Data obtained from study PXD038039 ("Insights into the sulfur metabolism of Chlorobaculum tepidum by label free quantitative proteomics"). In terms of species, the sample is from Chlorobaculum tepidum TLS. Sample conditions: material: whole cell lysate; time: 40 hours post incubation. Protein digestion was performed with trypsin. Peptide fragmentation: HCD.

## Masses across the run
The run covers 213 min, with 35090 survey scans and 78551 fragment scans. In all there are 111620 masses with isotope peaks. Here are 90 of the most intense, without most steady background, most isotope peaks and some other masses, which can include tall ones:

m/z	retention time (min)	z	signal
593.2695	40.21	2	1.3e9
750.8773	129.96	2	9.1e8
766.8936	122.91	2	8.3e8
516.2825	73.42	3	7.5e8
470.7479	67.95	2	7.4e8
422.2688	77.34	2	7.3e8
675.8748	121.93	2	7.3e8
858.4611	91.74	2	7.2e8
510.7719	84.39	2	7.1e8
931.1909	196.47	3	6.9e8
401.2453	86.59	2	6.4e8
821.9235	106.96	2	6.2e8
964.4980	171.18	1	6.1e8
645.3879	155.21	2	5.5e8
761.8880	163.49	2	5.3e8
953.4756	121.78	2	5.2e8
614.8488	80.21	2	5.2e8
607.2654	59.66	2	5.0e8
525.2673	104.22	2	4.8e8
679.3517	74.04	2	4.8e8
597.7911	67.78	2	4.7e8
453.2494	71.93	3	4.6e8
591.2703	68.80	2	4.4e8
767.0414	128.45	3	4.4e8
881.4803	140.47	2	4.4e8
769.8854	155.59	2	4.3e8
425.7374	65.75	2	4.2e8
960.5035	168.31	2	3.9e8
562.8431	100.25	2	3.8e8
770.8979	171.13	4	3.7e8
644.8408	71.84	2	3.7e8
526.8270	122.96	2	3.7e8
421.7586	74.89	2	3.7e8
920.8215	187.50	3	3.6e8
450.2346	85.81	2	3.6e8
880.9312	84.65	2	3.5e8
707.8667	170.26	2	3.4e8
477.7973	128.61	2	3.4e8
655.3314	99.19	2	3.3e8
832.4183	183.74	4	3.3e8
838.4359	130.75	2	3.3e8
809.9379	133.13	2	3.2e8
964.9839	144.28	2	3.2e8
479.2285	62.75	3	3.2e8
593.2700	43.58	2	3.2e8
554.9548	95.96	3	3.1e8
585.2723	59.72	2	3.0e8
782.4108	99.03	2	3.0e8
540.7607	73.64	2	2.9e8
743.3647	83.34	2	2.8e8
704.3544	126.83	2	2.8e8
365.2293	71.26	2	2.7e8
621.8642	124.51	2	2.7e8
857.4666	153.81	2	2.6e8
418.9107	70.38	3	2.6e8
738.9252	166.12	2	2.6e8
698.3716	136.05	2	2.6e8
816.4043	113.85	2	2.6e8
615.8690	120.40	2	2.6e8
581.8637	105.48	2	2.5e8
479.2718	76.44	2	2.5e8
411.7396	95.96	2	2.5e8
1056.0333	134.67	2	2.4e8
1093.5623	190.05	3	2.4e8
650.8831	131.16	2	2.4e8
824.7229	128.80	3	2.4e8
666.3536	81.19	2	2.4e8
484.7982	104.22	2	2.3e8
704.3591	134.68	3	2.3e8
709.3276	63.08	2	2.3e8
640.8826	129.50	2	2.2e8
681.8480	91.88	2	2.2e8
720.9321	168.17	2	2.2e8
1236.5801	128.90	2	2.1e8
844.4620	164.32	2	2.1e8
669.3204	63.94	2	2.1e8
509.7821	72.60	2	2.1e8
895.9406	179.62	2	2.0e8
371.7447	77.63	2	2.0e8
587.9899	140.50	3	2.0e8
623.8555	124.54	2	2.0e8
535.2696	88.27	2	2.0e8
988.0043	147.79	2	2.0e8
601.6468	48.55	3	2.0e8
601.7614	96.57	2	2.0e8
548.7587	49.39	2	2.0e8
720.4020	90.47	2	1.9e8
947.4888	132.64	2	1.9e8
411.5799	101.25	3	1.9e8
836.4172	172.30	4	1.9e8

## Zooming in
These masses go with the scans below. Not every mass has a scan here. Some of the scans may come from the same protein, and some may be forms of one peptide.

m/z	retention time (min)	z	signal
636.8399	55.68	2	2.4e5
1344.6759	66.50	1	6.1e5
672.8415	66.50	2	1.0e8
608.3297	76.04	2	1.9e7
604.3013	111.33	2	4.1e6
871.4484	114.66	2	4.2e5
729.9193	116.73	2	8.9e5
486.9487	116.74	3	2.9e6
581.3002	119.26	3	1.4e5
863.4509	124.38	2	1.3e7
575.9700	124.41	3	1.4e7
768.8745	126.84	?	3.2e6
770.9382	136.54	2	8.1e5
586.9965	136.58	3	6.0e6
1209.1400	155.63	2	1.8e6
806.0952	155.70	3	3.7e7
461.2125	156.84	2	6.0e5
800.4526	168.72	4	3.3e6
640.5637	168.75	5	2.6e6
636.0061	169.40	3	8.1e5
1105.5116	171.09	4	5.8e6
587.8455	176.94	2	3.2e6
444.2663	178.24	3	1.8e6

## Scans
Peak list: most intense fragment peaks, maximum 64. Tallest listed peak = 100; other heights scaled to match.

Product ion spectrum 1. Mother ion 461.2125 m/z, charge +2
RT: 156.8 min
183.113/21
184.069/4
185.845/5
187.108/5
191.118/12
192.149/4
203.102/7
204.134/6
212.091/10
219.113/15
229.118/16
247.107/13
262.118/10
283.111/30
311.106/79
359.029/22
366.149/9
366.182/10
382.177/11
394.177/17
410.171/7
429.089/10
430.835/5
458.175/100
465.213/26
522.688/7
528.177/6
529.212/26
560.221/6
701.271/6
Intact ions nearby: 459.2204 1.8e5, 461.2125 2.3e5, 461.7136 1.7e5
Call: M[Oxidation]YFAFNL, probability 0.85
Peak identities:
  191.118 int. FA-CO
  219.113 int. FA
  229.118 y2-NH3
  247.107 b2-CH4SO
  262.118 int. FN
  283.111 a2
  311.106 b2
  366.182 int. FAF
  382.177 int. YFA
  394.177 b3-CH4SO
  458.175 b3
  465.213 b4-CH4SO
  529.212 b4

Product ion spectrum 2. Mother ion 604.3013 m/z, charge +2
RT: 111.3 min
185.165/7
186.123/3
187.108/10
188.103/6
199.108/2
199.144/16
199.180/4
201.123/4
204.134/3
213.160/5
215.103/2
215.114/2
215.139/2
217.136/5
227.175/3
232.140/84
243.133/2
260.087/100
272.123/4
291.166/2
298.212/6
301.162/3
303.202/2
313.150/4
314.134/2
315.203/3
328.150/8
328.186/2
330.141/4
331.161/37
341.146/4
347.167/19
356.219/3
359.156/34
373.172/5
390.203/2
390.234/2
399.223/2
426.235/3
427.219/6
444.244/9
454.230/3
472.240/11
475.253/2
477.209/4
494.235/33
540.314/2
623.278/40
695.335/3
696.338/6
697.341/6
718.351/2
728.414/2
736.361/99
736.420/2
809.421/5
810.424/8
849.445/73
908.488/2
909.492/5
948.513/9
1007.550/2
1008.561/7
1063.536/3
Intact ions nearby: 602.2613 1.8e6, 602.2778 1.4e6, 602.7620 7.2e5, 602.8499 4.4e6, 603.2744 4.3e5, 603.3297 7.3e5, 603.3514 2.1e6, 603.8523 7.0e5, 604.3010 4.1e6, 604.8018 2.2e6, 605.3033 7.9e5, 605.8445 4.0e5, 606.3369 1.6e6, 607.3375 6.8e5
Call: SGDVILEFN[Deamidated]GR, probability 0.99
Peak identities:
  185.165 int. VI-CO
  187.108 int. DV-CO
  199.180 int. IL-CO
  213.160 int. VI
  215.103 int. DV
  215.114 y2-NH3
  215.139 int. LE-CO
  227.175 int. IL
  232.140 y2
  243.133 int. LE
  260.087 b3
  272.123 int. GDV
  328.186 int. DVI
  330.141 y3-NH3
  331.161 a4
  341.146 b4-H2O
  347.167 y3
  356.219 int. ILE
  359.156 b4
  390.203 int. LEF
  444.244 a5
  454.230 b5-H2O
  472.240 b5
  477.209 y4-NH3
  494.235 y4
  623.278 y5
  718.351 y6-H2O
  736.361 y6
  849.445 y7
  948.513 y8
  1063.536 y9

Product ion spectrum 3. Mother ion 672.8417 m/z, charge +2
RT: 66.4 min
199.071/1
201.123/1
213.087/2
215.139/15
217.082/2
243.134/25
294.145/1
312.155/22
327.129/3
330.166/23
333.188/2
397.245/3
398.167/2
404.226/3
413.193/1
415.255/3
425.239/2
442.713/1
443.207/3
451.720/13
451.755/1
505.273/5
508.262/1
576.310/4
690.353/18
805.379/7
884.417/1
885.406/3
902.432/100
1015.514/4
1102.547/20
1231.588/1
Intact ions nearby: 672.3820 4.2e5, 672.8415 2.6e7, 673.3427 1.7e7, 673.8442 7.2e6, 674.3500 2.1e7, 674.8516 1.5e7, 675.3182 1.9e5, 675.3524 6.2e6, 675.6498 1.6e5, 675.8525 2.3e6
Call: LESLPDNATASAR, probability 0.99
Peak identities:
  199.071 int. ES-H2O
  201.123 int. SL
  213.087 int. PD
  215.139 a2
  217.082 int. ES
  243.134 b2
  312.155 b3-H2O
  327.129 int. PDN
  330.166 b3
  333.188 y3
  398.167 int. PDNA
  404.226 y4
  425.239 b4-H2O
  442.713 y9-H2O^2+
  443.207 y9-NH3^2+
  451.720 y9^2+
  505.273 y5
  508.262 y10^2+
  576.310 y6
  690.353 y7
  805.379 y8
  884.417 y9-H2O
  885.406 y9-NH3
  902.432 y9
  1015.514 y10
  1102.547 y11
  1231.588 y12

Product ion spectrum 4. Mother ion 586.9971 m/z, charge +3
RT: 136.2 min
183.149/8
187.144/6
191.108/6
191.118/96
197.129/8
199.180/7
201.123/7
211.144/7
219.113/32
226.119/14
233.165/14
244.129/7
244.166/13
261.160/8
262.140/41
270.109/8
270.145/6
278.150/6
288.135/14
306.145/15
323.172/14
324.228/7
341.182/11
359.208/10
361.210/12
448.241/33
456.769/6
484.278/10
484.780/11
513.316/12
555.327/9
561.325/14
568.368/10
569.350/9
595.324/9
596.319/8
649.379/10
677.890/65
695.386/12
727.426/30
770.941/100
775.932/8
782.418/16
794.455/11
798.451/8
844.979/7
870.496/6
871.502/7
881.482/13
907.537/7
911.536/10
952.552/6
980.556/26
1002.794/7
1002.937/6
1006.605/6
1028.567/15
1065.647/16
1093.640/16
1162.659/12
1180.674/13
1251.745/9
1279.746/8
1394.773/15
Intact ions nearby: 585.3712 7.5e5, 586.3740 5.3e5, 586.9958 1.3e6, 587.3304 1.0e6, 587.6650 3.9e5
Call: AFSVGLRPGDVVISVDK, probability 0.99
Peak identities:
  191.118 a2
  201.123 int. IS
  219.113 b2
  244.129 y2-H2O
  262.140 y2
  270.109 int. PGD
  278.150 a3
  288.135 b3-H2O
  306.145 b3
  361.210 y3
  448.241 y4
  561.325 y5
  649.379 y12^2+
  677.890 y13^2+
  727.426 y14^2+
  770.941 y15^2+
  1028.567 y10
  1279.746 y12-H2O

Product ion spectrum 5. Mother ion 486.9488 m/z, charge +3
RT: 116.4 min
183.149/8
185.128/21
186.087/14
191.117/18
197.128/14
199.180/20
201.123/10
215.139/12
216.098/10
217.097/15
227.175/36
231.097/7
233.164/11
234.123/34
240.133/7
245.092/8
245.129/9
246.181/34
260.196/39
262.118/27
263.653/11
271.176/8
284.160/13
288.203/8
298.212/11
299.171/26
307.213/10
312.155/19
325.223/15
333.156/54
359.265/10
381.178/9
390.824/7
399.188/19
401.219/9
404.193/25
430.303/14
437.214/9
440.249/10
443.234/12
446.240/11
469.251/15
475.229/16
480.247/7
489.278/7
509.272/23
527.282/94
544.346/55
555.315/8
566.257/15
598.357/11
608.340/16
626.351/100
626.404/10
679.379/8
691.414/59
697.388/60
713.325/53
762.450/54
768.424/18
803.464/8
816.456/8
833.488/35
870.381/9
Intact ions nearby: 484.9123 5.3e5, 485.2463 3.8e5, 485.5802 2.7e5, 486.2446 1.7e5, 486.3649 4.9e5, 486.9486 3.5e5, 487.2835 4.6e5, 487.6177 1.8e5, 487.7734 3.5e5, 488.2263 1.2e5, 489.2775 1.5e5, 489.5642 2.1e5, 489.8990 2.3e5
Call: KPVDSVAAFNAIVK, probability 0.99
Peak identities:
  185.128 int. AI
  186.087 int. NA
  197.128 int. PV
  234.123 int. FN-CO
  246.181 y2
  262.118 int. FN
  299.171 int. NAI
  307.213 b3-H2O
  312.155 int. PVD
  325.223 b3
  333.156 int. AFN
  359.265 y3
  399.188 int. PVDS
  404.193 int. AAFN
  430.303 y4
  440.249 b4
  446.240 int. FNAI
  509.272 b5-H2O
  527.282 b5
  544.346 y5
  598.357 a6
  608.340 b6-H2O
  626.351 b6
  679.379 b7-H2O
  691.414 y6
  697.388 b7
  762.450 y7
  768.424 b8
  816.456 y8-NH3
  833.488 y8

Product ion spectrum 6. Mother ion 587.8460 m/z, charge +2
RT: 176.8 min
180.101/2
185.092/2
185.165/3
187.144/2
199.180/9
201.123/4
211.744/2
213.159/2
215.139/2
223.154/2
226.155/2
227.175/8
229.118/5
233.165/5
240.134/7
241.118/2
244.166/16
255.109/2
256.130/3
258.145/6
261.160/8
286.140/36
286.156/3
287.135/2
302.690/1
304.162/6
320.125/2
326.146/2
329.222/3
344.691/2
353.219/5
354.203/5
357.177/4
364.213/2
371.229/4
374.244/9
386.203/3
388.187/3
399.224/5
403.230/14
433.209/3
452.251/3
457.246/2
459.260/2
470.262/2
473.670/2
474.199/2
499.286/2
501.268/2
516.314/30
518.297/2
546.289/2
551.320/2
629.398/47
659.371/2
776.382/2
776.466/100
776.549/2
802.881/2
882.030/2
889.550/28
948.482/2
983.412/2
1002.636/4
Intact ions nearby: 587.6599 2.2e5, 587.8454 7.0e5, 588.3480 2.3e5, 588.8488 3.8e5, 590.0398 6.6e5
Call: GDLLFLLVER, probability 0.99
Peak identities:
  185.165 int. LV-CO
  199.180 int. LL-CO
  201.123 int. DL-CO
  213.159 int. LV
  227.175 int. LL
  229.118 int. DL
  233.165 int. LF-CO
  258.145 a3
  261.160 int. LF
  286.140 b3
  287.135 y2-NH3
  304.162 y2
  371.229 a4
  374.244 int. LLF
  386.203 y3-NH3
  399.224 b4
  403.230 y3
  499.286 y4-NH3
  516.314 y4
  518.297 a5
  546.289 b5
  629.398 y5
  659.371 b6
  776.466 y6
  889.550 y7
  1002.636 y8

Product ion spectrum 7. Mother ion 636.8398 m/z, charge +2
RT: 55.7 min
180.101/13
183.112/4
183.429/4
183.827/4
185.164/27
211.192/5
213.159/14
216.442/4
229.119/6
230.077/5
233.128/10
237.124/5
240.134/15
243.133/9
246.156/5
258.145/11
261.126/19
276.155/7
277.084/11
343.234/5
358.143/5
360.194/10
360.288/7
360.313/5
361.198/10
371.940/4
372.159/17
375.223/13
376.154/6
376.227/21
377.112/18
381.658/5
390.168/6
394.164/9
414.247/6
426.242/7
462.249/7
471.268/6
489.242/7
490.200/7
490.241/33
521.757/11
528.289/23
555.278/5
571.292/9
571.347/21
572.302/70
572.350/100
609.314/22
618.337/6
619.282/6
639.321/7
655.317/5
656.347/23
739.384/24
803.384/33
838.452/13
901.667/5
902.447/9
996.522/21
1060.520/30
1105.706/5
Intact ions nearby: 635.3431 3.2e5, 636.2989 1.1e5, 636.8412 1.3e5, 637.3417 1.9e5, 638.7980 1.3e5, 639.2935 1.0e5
Call: LVGTVM[Oxidation]QGGPAAR, probability 0.99
Peak identities:
  185.164 a2
  213.159 b2
  240.134 int. PAA
  246.156 y2
  258.145 int. VGT
  414.247 y4
  471.268 y5
  521.757 y11-H2O^2+
  528.289 y6
  571.292 y12-H2O^2+
  639.321 y7-NH3
  656.347 y7
  739.384 y8-CH4SO
  803.384 y8
  838.452 y9-CH4SO
  902.447 y9
  996.522 y11-CH4SO
  1060.520 y11

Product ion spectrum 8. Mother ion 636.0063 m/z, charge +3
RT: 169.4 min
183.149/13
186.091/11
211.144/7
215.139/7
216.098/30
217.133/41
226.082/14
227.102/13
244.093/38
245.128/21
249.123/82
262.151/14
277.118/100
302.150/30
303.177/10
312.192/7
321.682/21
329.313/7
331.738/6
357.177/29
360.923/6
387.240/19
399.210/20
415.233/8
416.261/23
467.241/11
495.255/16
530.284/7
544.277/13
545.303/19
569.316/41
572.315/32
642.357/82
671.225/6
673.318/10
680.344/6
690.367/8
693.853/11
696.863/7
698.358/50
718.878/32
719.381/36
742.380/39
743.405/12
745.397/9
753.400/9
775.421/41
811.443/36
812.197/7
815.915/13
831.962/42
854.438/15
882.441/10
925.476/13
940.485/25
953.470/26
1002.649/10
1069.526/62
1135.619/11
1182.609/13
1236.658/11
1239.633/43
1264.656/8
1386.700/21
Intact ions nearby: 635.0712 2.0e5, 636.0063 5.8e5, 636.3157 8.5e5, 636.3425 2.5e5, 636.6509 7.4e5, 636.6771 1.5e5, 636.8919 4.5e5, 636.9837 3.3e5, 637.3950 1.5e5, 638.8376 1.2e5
Call: no peptide assigned

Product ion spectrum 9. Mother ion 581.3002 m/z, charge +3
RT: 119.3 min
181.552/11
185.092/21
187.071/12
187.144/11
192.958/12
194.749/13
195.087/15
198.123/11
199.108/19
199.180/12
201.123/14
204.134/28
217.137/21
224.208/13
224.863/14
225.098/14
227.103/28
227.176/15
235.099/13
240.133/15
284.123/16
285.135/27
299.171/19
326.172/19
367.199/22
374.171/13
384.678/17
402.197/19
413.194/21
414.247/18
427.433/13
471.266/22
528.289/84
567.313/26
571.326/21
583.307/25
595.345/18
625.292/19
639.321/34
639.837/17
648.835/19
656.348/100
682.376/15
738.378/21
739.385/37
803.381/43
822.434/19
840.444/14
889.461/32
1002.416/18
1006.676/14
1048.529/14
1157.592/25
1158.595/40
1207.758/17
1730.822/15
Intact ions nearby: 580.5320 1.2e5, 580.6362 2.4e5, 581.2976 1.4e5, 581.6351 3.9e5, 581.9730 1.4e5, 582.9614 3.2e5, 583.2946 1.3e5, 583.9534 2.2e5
Compared with scan 7, the neutral mass is about 469.21 Da heavier. Shared peaks include scan 7's y4, y5, y6, y7 and y8. Shifted by that mass: scan 7's b2 to 682.376 (b7 here).
Call: SPEGVLVGTVM[Oxidation]QGGPAAR, probability 0.99
Peak identities:
  185.092 b2
  240.133 int. PAA
  284.123 int. PEG
  402.197 y8^2+
  414.247 y4
  471.266 y5
  528.289 y6
  583.307 b6
  595.345 int. PEGVLV
  639.321 y7-NH3
  656.348 y7
  682.376 b7
  739.385 y8-CH4SO
  803.381 y8
  822.434 b9-H2O
  840.444 b9

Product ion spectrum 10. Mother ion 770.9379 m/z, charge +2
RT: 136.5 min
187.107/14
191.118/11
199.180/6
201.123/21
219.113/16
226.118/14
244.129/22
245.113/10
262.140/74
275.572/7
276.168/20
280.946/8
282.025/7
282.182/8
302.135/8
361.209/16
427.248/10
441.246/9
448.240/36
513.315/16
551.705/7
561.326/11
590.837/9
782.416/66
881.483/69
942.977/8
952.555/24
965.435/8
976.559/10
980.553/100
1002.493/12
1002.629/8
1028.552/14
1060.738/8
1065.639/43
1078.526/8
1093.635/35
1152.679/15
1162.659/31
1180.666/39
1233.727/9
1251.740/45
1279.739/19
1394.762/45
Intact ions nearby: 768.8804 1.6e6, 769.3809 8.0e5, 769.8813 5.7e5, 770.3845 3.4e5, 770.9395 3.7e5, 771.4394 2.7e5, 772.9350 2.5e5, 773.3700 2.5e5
Compared with scan 4, the neutral mass is about 218.11 Da lighter. The two peak together, so the shorter may have broken off the longer in the ion source. Shared peaks include scan 4's y2, y3, y4 and y5.
Call: SVGLRPGDVVISVDK, probability 0.99
Peak identities:
  187.107 b2
  201.123 int. IS
  226.118 b3-H2O
  244.129 b3
  245.113 y2-NH3
  262.140 y2
  302.135 int. SVD
  361.209 y3
  441.246 b9^2+
  448.240 y4
  513.315 b5
  561.326 y5
  590.837 b12^2+
  782.416 b8
  881.483 b9
  952.555 a10
  980.553 b10
  1065.639 a11
  1093.635 b11
  1152.679 a12
  1162.659 b12-H2O
  1180.666 b12
  1251.740 a13
  1279.739 b13
  1394.762 b14

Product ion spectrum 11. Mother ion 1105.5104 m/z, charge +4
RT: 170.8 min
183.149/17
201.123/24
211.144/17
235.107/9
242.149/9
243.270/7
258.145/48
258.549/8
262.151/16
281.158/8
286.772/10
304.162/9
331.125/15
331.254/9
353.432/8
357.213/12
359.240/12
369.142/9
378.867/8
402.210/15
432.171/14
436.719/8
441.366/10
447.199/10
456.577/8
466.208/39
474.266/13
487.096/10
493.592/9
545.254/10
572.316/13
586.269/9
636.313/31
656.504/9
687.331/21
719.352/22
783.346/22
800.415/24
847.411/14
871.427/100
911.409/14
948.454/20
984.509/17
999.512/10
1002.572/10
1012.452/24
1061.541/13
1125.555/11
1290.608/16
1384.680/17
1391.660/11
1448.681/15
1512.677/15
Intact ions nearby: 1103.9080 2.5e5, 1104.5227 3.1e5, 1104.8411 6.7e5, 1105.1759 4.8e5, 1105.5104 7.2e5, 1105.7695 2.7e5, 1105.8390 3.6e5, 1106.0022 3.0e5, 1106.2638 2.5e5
Call: unknown
Several fragments fit a peptide of similar m/z: AAITSDQIAQAADFFSYGTNDLTQM[Oxidation]GLGM[Oxidation]SR (3+), giving y2 262.151, b4 357.213, y4 466.208, y6 636.313, b7 687.331, y7 783.346, b8 800.415, y8 911.409, b10 999.512, y9 1012.452, y14 1512.677

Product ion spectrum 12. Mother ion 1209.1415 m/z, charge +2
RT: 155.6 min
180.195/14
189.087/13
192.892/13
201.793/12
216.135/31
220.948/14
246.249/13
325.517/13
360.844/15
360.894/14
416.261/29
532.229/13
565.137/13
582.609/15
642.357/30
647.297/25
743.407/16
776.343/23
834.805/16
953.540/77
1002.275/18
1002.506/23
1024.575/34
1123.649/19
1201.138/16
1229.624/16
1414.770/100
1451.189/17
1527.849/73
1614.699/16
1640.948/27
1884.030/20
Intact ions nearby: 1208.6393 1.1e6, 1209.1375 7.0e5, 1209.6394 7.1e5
Call: STESKNELLGFSVAPLTPELAGR with an M+1 precursor, probability 0.99
Peak identities:
  189.087 b2
  216.135 int. SK
  416.261 y4
  642.357 y6
  647.297 b6
  743.407 y7
  776.343 b7
  953.540 y9
  1002.506 b9
  1024.575 y10
  1123.649 y11
  1414.770 y14
  1527.849 y15
  1640.948 y16
  1884.030 y18

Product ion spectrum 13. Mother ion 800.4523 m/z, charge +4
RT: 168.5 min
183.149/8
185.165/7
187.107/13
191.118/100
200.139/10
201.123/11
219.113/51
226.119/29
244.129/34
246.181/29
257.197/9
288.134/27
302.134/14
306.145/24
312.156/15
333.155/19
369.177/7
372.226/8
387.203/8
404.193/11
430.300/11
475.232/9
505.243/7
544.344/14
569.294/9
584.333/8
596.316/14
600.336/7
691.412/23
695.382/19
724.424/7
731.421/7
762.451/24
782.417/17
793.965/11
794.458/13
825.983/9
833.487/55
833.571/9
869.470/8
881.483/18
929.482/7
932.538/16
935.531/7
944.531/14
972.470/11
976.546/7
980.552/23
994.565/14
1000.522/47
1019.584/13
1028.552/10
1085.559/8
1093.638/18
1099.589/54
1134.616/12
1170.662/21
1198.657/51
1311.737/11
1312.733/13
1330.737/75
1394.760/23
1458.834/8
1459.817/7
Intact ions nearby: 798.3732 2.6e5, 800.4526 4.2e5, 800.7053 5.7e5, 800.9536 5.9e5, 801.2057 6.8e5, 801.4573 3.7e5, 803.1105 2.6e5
Relative to scan 5, this peptide measures about 1739.96 Da heavier. Shared peaks include scan 5's y2, y4, y5, y6, y7 and y8.
Call: AFSVGLRPGDVVISVDKKPVDSVAAFNAIVK, probability 0.99
Peak identities:
  187.107 int. SV
  191.118 a2
  201.123 int. IS
  219.113 b2
  244.129 int. DK
  246.181 y2
  257.197 int. KK
  288.134 b3-H2O
  302.134 int. SVD
  306.145 b3
  312.156 int. PVD
  333.155 int. AFN
  369.177 int. PGDV
  372.226 int. DKK
  387.203 b4-H2O
  404.193 int. AAFN
  430.300 y4
  544.344 y5
  569.294 int. PVDSVA
  691.412 y6
  731.421 b7
  762.451 y7
  793.965 y15^2+
  833.487 y8
  935.531 y18-H2O^2+
  944.531 y18^2+
  1000.522 b10
  1019.584 y10
  1099.589 b11
  1134.616 y11
  1170.662 a12
  1198.657 b12
  1311.737 b13
  1312.733 y25^2+
  1330.737 y13
  1458.834 y14

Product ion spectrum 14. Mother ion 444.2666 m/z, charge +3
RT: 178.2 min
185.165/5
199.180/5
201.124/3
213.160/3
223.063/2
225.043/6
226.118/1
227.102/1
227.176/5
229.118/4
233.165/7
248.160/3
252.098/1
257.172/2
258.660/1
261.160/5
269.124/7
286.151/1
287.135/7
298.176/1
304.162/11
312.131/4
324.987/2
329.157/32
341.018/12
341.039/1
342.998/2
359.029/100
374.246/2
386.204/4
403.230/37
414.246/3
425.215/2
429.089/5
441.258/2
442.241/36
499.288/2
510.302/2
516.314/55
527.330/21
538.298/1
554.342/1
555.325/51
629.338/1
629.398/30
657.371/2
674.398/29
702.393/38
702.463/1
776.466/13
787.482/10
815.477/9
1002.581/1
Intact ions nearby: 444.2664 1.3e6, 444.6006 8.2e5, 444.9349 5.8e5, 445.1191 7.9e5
Against scan 6, the neutral mass is about 156.10 Da heavier. Recurring here: that scan's y2, y3, y4, y5 and y6. Moved by the same mass: scan 6's b3 to 442.241 (b4 here), b4 to 555.325 (b5 here), b5 to 702.393 (b6 here), b6 to 815.477 (b7 here).
Call: RGDLLFLLVER, probability 0.99
Peak identities:
  185.165 int. LV-CO
  199.180 int. LL-CO
  201.124 int. DL-CO
  213.160 int. LV
  227.176 int. LL
  229.118 int. DL
  233.165 int. LF-CO
  258.660 y4^2+
  261.160 int. LF
  286.151 y2-H2O
  287.135 y2-NH3
  304.162 y2
  312.131 b3-NH3
  329.157 b3
  374.246 int. LLF
  386.204 y3-NH3
  403.230 y3
  414.246 a4
  425.215 b4-NH3
  442.241 b4
  499.288 y4-NH3
  516.314 y4
  527.330 a5
  538.298 b5-NH3
  555.325 b5
  629.398 y5
  674.398 a6
  702.393 b6
  776.466 y6
  787.482 a7
  815.477 b7

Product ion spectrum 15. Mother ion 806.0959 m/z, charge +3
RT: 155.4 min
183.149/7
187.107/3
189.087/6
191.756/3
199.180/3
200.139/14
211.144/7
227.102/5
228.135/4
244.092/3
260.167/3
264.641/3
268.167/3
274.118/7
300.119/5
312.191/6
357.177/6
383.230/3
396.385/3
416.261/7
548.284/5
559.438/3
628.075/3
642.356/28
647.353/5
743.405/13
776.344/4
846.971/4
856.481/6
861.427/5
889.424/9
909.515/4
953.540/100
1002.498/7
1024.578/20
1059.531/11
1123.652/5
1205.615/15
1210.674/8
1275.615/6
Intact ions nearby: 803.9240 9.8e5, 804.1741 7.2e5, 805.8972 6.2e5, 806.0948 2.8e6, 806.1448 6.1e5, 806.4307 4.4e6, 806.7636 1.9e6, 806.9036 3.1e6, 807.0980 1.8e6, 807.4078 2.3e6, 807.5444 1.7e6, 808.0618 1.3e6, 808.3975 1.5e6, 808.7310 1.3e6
Call: STESKNELLGFSVAPLTPELAGR, probability 0.99
Peak identities:
  183.149 int. PL-CO
  187.107 int. SV
  189.087 b2
  211.144 int. PL
  227.102 int. PE
  244.092 int. NE
  264.641 y5-NH3^2+
  268.167 int. VAP
  300.119 b3-H2O
  312.191 int. PLT
  357.177 int. NEL
  383.230 int. APLT
  416.261 y4
  642.356 y6
  743.405 y7
  776.344 b7
  856.481 y8
  861.427 a8
  889.424 b8
  953.540 y9
  1024.578 y10
  1059.531 b10
  1123.652 y11
  1210.674 y12
  1275.615 b12-H2O

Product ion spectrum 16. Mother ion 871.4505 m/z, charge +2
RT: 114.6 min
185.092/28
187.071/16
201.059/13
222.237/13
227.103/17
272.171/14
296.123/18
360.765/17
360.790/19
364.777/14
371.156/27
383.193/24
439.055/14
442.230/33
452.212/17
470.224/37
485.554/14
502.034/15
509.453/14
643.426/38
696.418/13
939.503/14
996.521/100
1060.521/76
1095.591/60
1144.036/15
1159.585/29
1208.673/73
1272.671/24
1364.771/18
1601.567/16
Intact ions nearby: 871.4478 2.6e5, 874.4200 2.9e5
Call: SPEGVLVGTVM[Oxidation]QGGPAAR, probability 0.90
Peak identities:
  185.092 b2
  296.123 b3-H2O
  371.156 b4
  383.193 int. PEGV
  442.230 a5
  452.212 b5-H2O
  470.224 b5
  939.503 b10
  996.521 y11-CH4SO
  1060.521 y11
  1095.591 y12-CH4SO
  1159.585 y12
  1208.673 y13-CH4SO
  1272.671 y13
  1364.771 y15-CH4SO

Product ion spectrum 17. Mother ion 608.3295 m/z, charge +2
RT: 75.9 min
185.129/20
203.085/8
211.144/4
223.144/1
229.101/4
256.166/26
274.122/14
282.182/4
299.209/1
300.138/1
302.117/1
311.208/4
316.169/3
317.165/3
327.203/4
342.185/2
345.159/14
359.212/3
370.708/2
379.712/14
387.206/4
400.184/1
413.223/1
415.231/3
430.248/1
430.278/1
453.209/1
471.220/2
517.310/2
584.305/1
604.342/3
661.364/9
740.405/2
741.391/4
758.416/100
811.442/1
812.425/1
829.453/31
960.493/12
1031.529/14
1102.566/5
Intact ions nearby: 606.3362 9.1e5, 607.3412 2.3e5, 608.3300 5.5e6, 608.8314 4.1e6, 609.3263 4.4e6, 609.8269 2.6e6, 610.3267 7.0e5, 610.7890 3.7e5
Call: IAAMAPGSSAAIR, probability 0.99
Peak identities:
  185.129 b2
  203.085 int. AM
  256.166 b3
  274.122 int. AAM
  300.138 int. MAP
  345.159 int. AAMA
  359.212 a4
  370.708 y8-H2O^2+
  379.712 y8^2+
  387.206 b4
  400.184 int. PGSSA
  415.231 y9^2+
  430.278 y4
  471.220 int. PGSSAA
  517.310 y5
  604.342 y6
  661.364 y7
  740.405 y8-H2O
  741.391 y8-NH3
  758.416 y8
  811.442 y9-H2O
  812.425 y9-NH3
  829.453 y9
  960.493 y10
  1031.529 y11
  1102.566 y12

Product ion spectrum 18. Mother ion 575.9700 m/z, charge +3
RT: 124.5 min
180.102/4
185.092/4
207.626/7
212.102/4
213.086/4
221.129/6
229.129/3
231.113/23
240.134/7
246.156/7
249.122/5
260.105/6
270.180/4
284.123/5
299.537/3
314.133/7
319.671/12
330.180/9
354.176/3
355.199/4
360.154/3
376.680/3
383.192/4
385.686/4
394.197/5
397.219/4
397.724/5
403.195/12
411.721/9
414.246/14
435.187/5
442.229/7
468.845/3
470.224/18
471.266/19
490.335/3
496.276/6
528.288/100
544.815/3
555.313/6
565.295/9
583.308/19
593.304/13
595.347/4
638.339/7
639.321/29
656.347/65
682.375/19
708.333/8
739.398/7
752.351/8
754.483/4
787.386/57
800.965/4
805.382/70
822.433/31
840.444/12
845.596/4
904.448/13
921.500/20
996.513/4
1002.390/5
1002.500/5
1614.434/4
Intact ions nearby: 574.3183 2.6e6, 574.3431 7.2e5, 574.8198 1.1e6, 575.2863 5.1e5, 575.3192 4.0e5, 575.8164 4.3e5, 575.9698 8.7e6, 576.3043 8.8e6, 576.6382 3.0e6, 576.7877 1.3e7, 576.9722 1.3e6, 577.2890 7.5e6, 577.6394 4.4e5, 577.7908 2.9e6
Relative to scan 9, this peptide measures about 15.99 Da lighter. The peaks in common include that scan's b2, b6, b7, b9, y4, y5, y6 and y7. Shifted by that mass, divided by the ion's charge: that scan's y8 to 787.386, y8^2+ to 394.197.
Call: SPEGVLVGTVMQGGPAAR, probability 0.99
Peak identities:
  185.092 b2
  207.626 y4^2+
  212.102 int. GGP
  229.129 y2-NH3
  240.134 int. PAA
  246.156 y2
  260.105 int. MQ
  270.180 int. GVL
  284.123 int. PEG
  314.133 b3
  383.192 int. PEGV
  385.686 y8-NH3^2+
  394.197 y8^2+
  397.219 y4-NH3
  414.246 y4
  442.229 a5
  470.224 b5
  471.266 y5
  496.276 int. PEGVL
  528.288 y6
  555.313 a6
  565.295 b6-H2O
  583.308 b6
  595.347 int. PEGVLV
  639.321 y7-NH3
  656.347 y7
  682.375 b7
  739.398 b8
  787.386 y8
  822.433 b9-H2O
  840.444 b9
  921.500 b10-H2O
Probable co-eluting peptide: FTVPDFVGDR (2+), giving b2 249.122, y5 593.304, y6 708.333, y7 805.382, y8 904.448

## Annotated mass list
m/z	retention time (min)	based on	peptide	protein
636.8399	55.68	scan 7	LVGTVM[Oxidation]QGGPAAR	Serine protease (Q8KCH4)
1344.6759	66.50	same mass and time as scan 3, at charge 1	LESLPDNATASAR	Serine protease (Q8KCH4)
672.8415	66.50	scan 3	LESLPDNATASAR	Serine protease (Q8KCH4)
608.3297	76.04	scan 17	IAAMAPGSSAAIR	Serine protease (Q8KCH4)
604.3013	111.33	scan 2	SGDVILEFN[Deamidated]GR	Serine protease (Q8KCH4)
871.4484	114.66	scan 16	SPEGVLVGTVM[Oxidation]QGGPAAR	Serine protease (Q8KCH4)
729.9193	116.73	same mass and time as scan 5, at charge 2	KPVDSVAAFNAIVK	Serine protease (Q8KCH4)
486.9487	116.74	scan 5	KPVDSVAAFNAIVK	Serine protease (Q8KCH4)
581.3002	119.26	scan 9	SPEGVLVGTVM[Oxidation]QGGPAAR	Serine protease (Q8KCH4)
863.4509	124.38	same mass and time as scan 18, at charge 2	SPEGVLVGTVMQGGPAAR	Serine protease (Q8KCH4)
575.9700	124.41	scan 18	SPEGVLVGTVMQGGPAAR	Serine protease (Q8KCH4)
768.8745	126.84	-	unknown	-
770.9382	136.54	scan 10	SVGLRPGDVVISVDK	Serine protease (Q8KCH4)
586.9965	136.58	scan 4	AFSVGLRPGDVVISVDK	Serine protease (Q8KCH4)
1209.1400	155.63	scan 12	STESKNELLGFSVAPLTPELAGR with an M+1 precursor	Serine protease (Q8KCH4)
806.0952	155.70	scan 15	STESKNELLGFSVAPLTPELAGR	Serine protease (Q8KCH4)
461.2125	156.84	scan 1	M[Oxidation]YFAFNL	Serine protease (Q8KCH4)
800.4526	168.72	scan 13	AFSVGLRPGDVVISVDKKPVDSVAAFNAIVK	Serine protease (Q8KCH4)
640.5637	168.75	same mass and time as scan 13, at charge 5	AFSVGLRPGDVVISVDKKPVDSVAAFNAIVK	Serine protease (Q8KCH4)
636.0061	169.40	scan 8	unknown	-
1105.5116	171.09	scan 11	unknown	-
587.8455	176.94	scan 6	GDLLFLLVER	Serine protease (Q8KCH4)
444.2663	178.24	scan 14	RGDLLFLLVER	Serine protease (Q8KCH4)

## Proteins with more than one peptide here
- Scans 1, 2, 3, 4, 5, 6, 7, 9, 10, 12, 13, 14, 15, 16, 17 and 18: 13 peptides of Serine protease (CT1447, Q8KCH4). These scans cover residues 324-341, 346-356, 368-380, 394-429, 450-480, 484-494 and 499-505 of its 505 residues.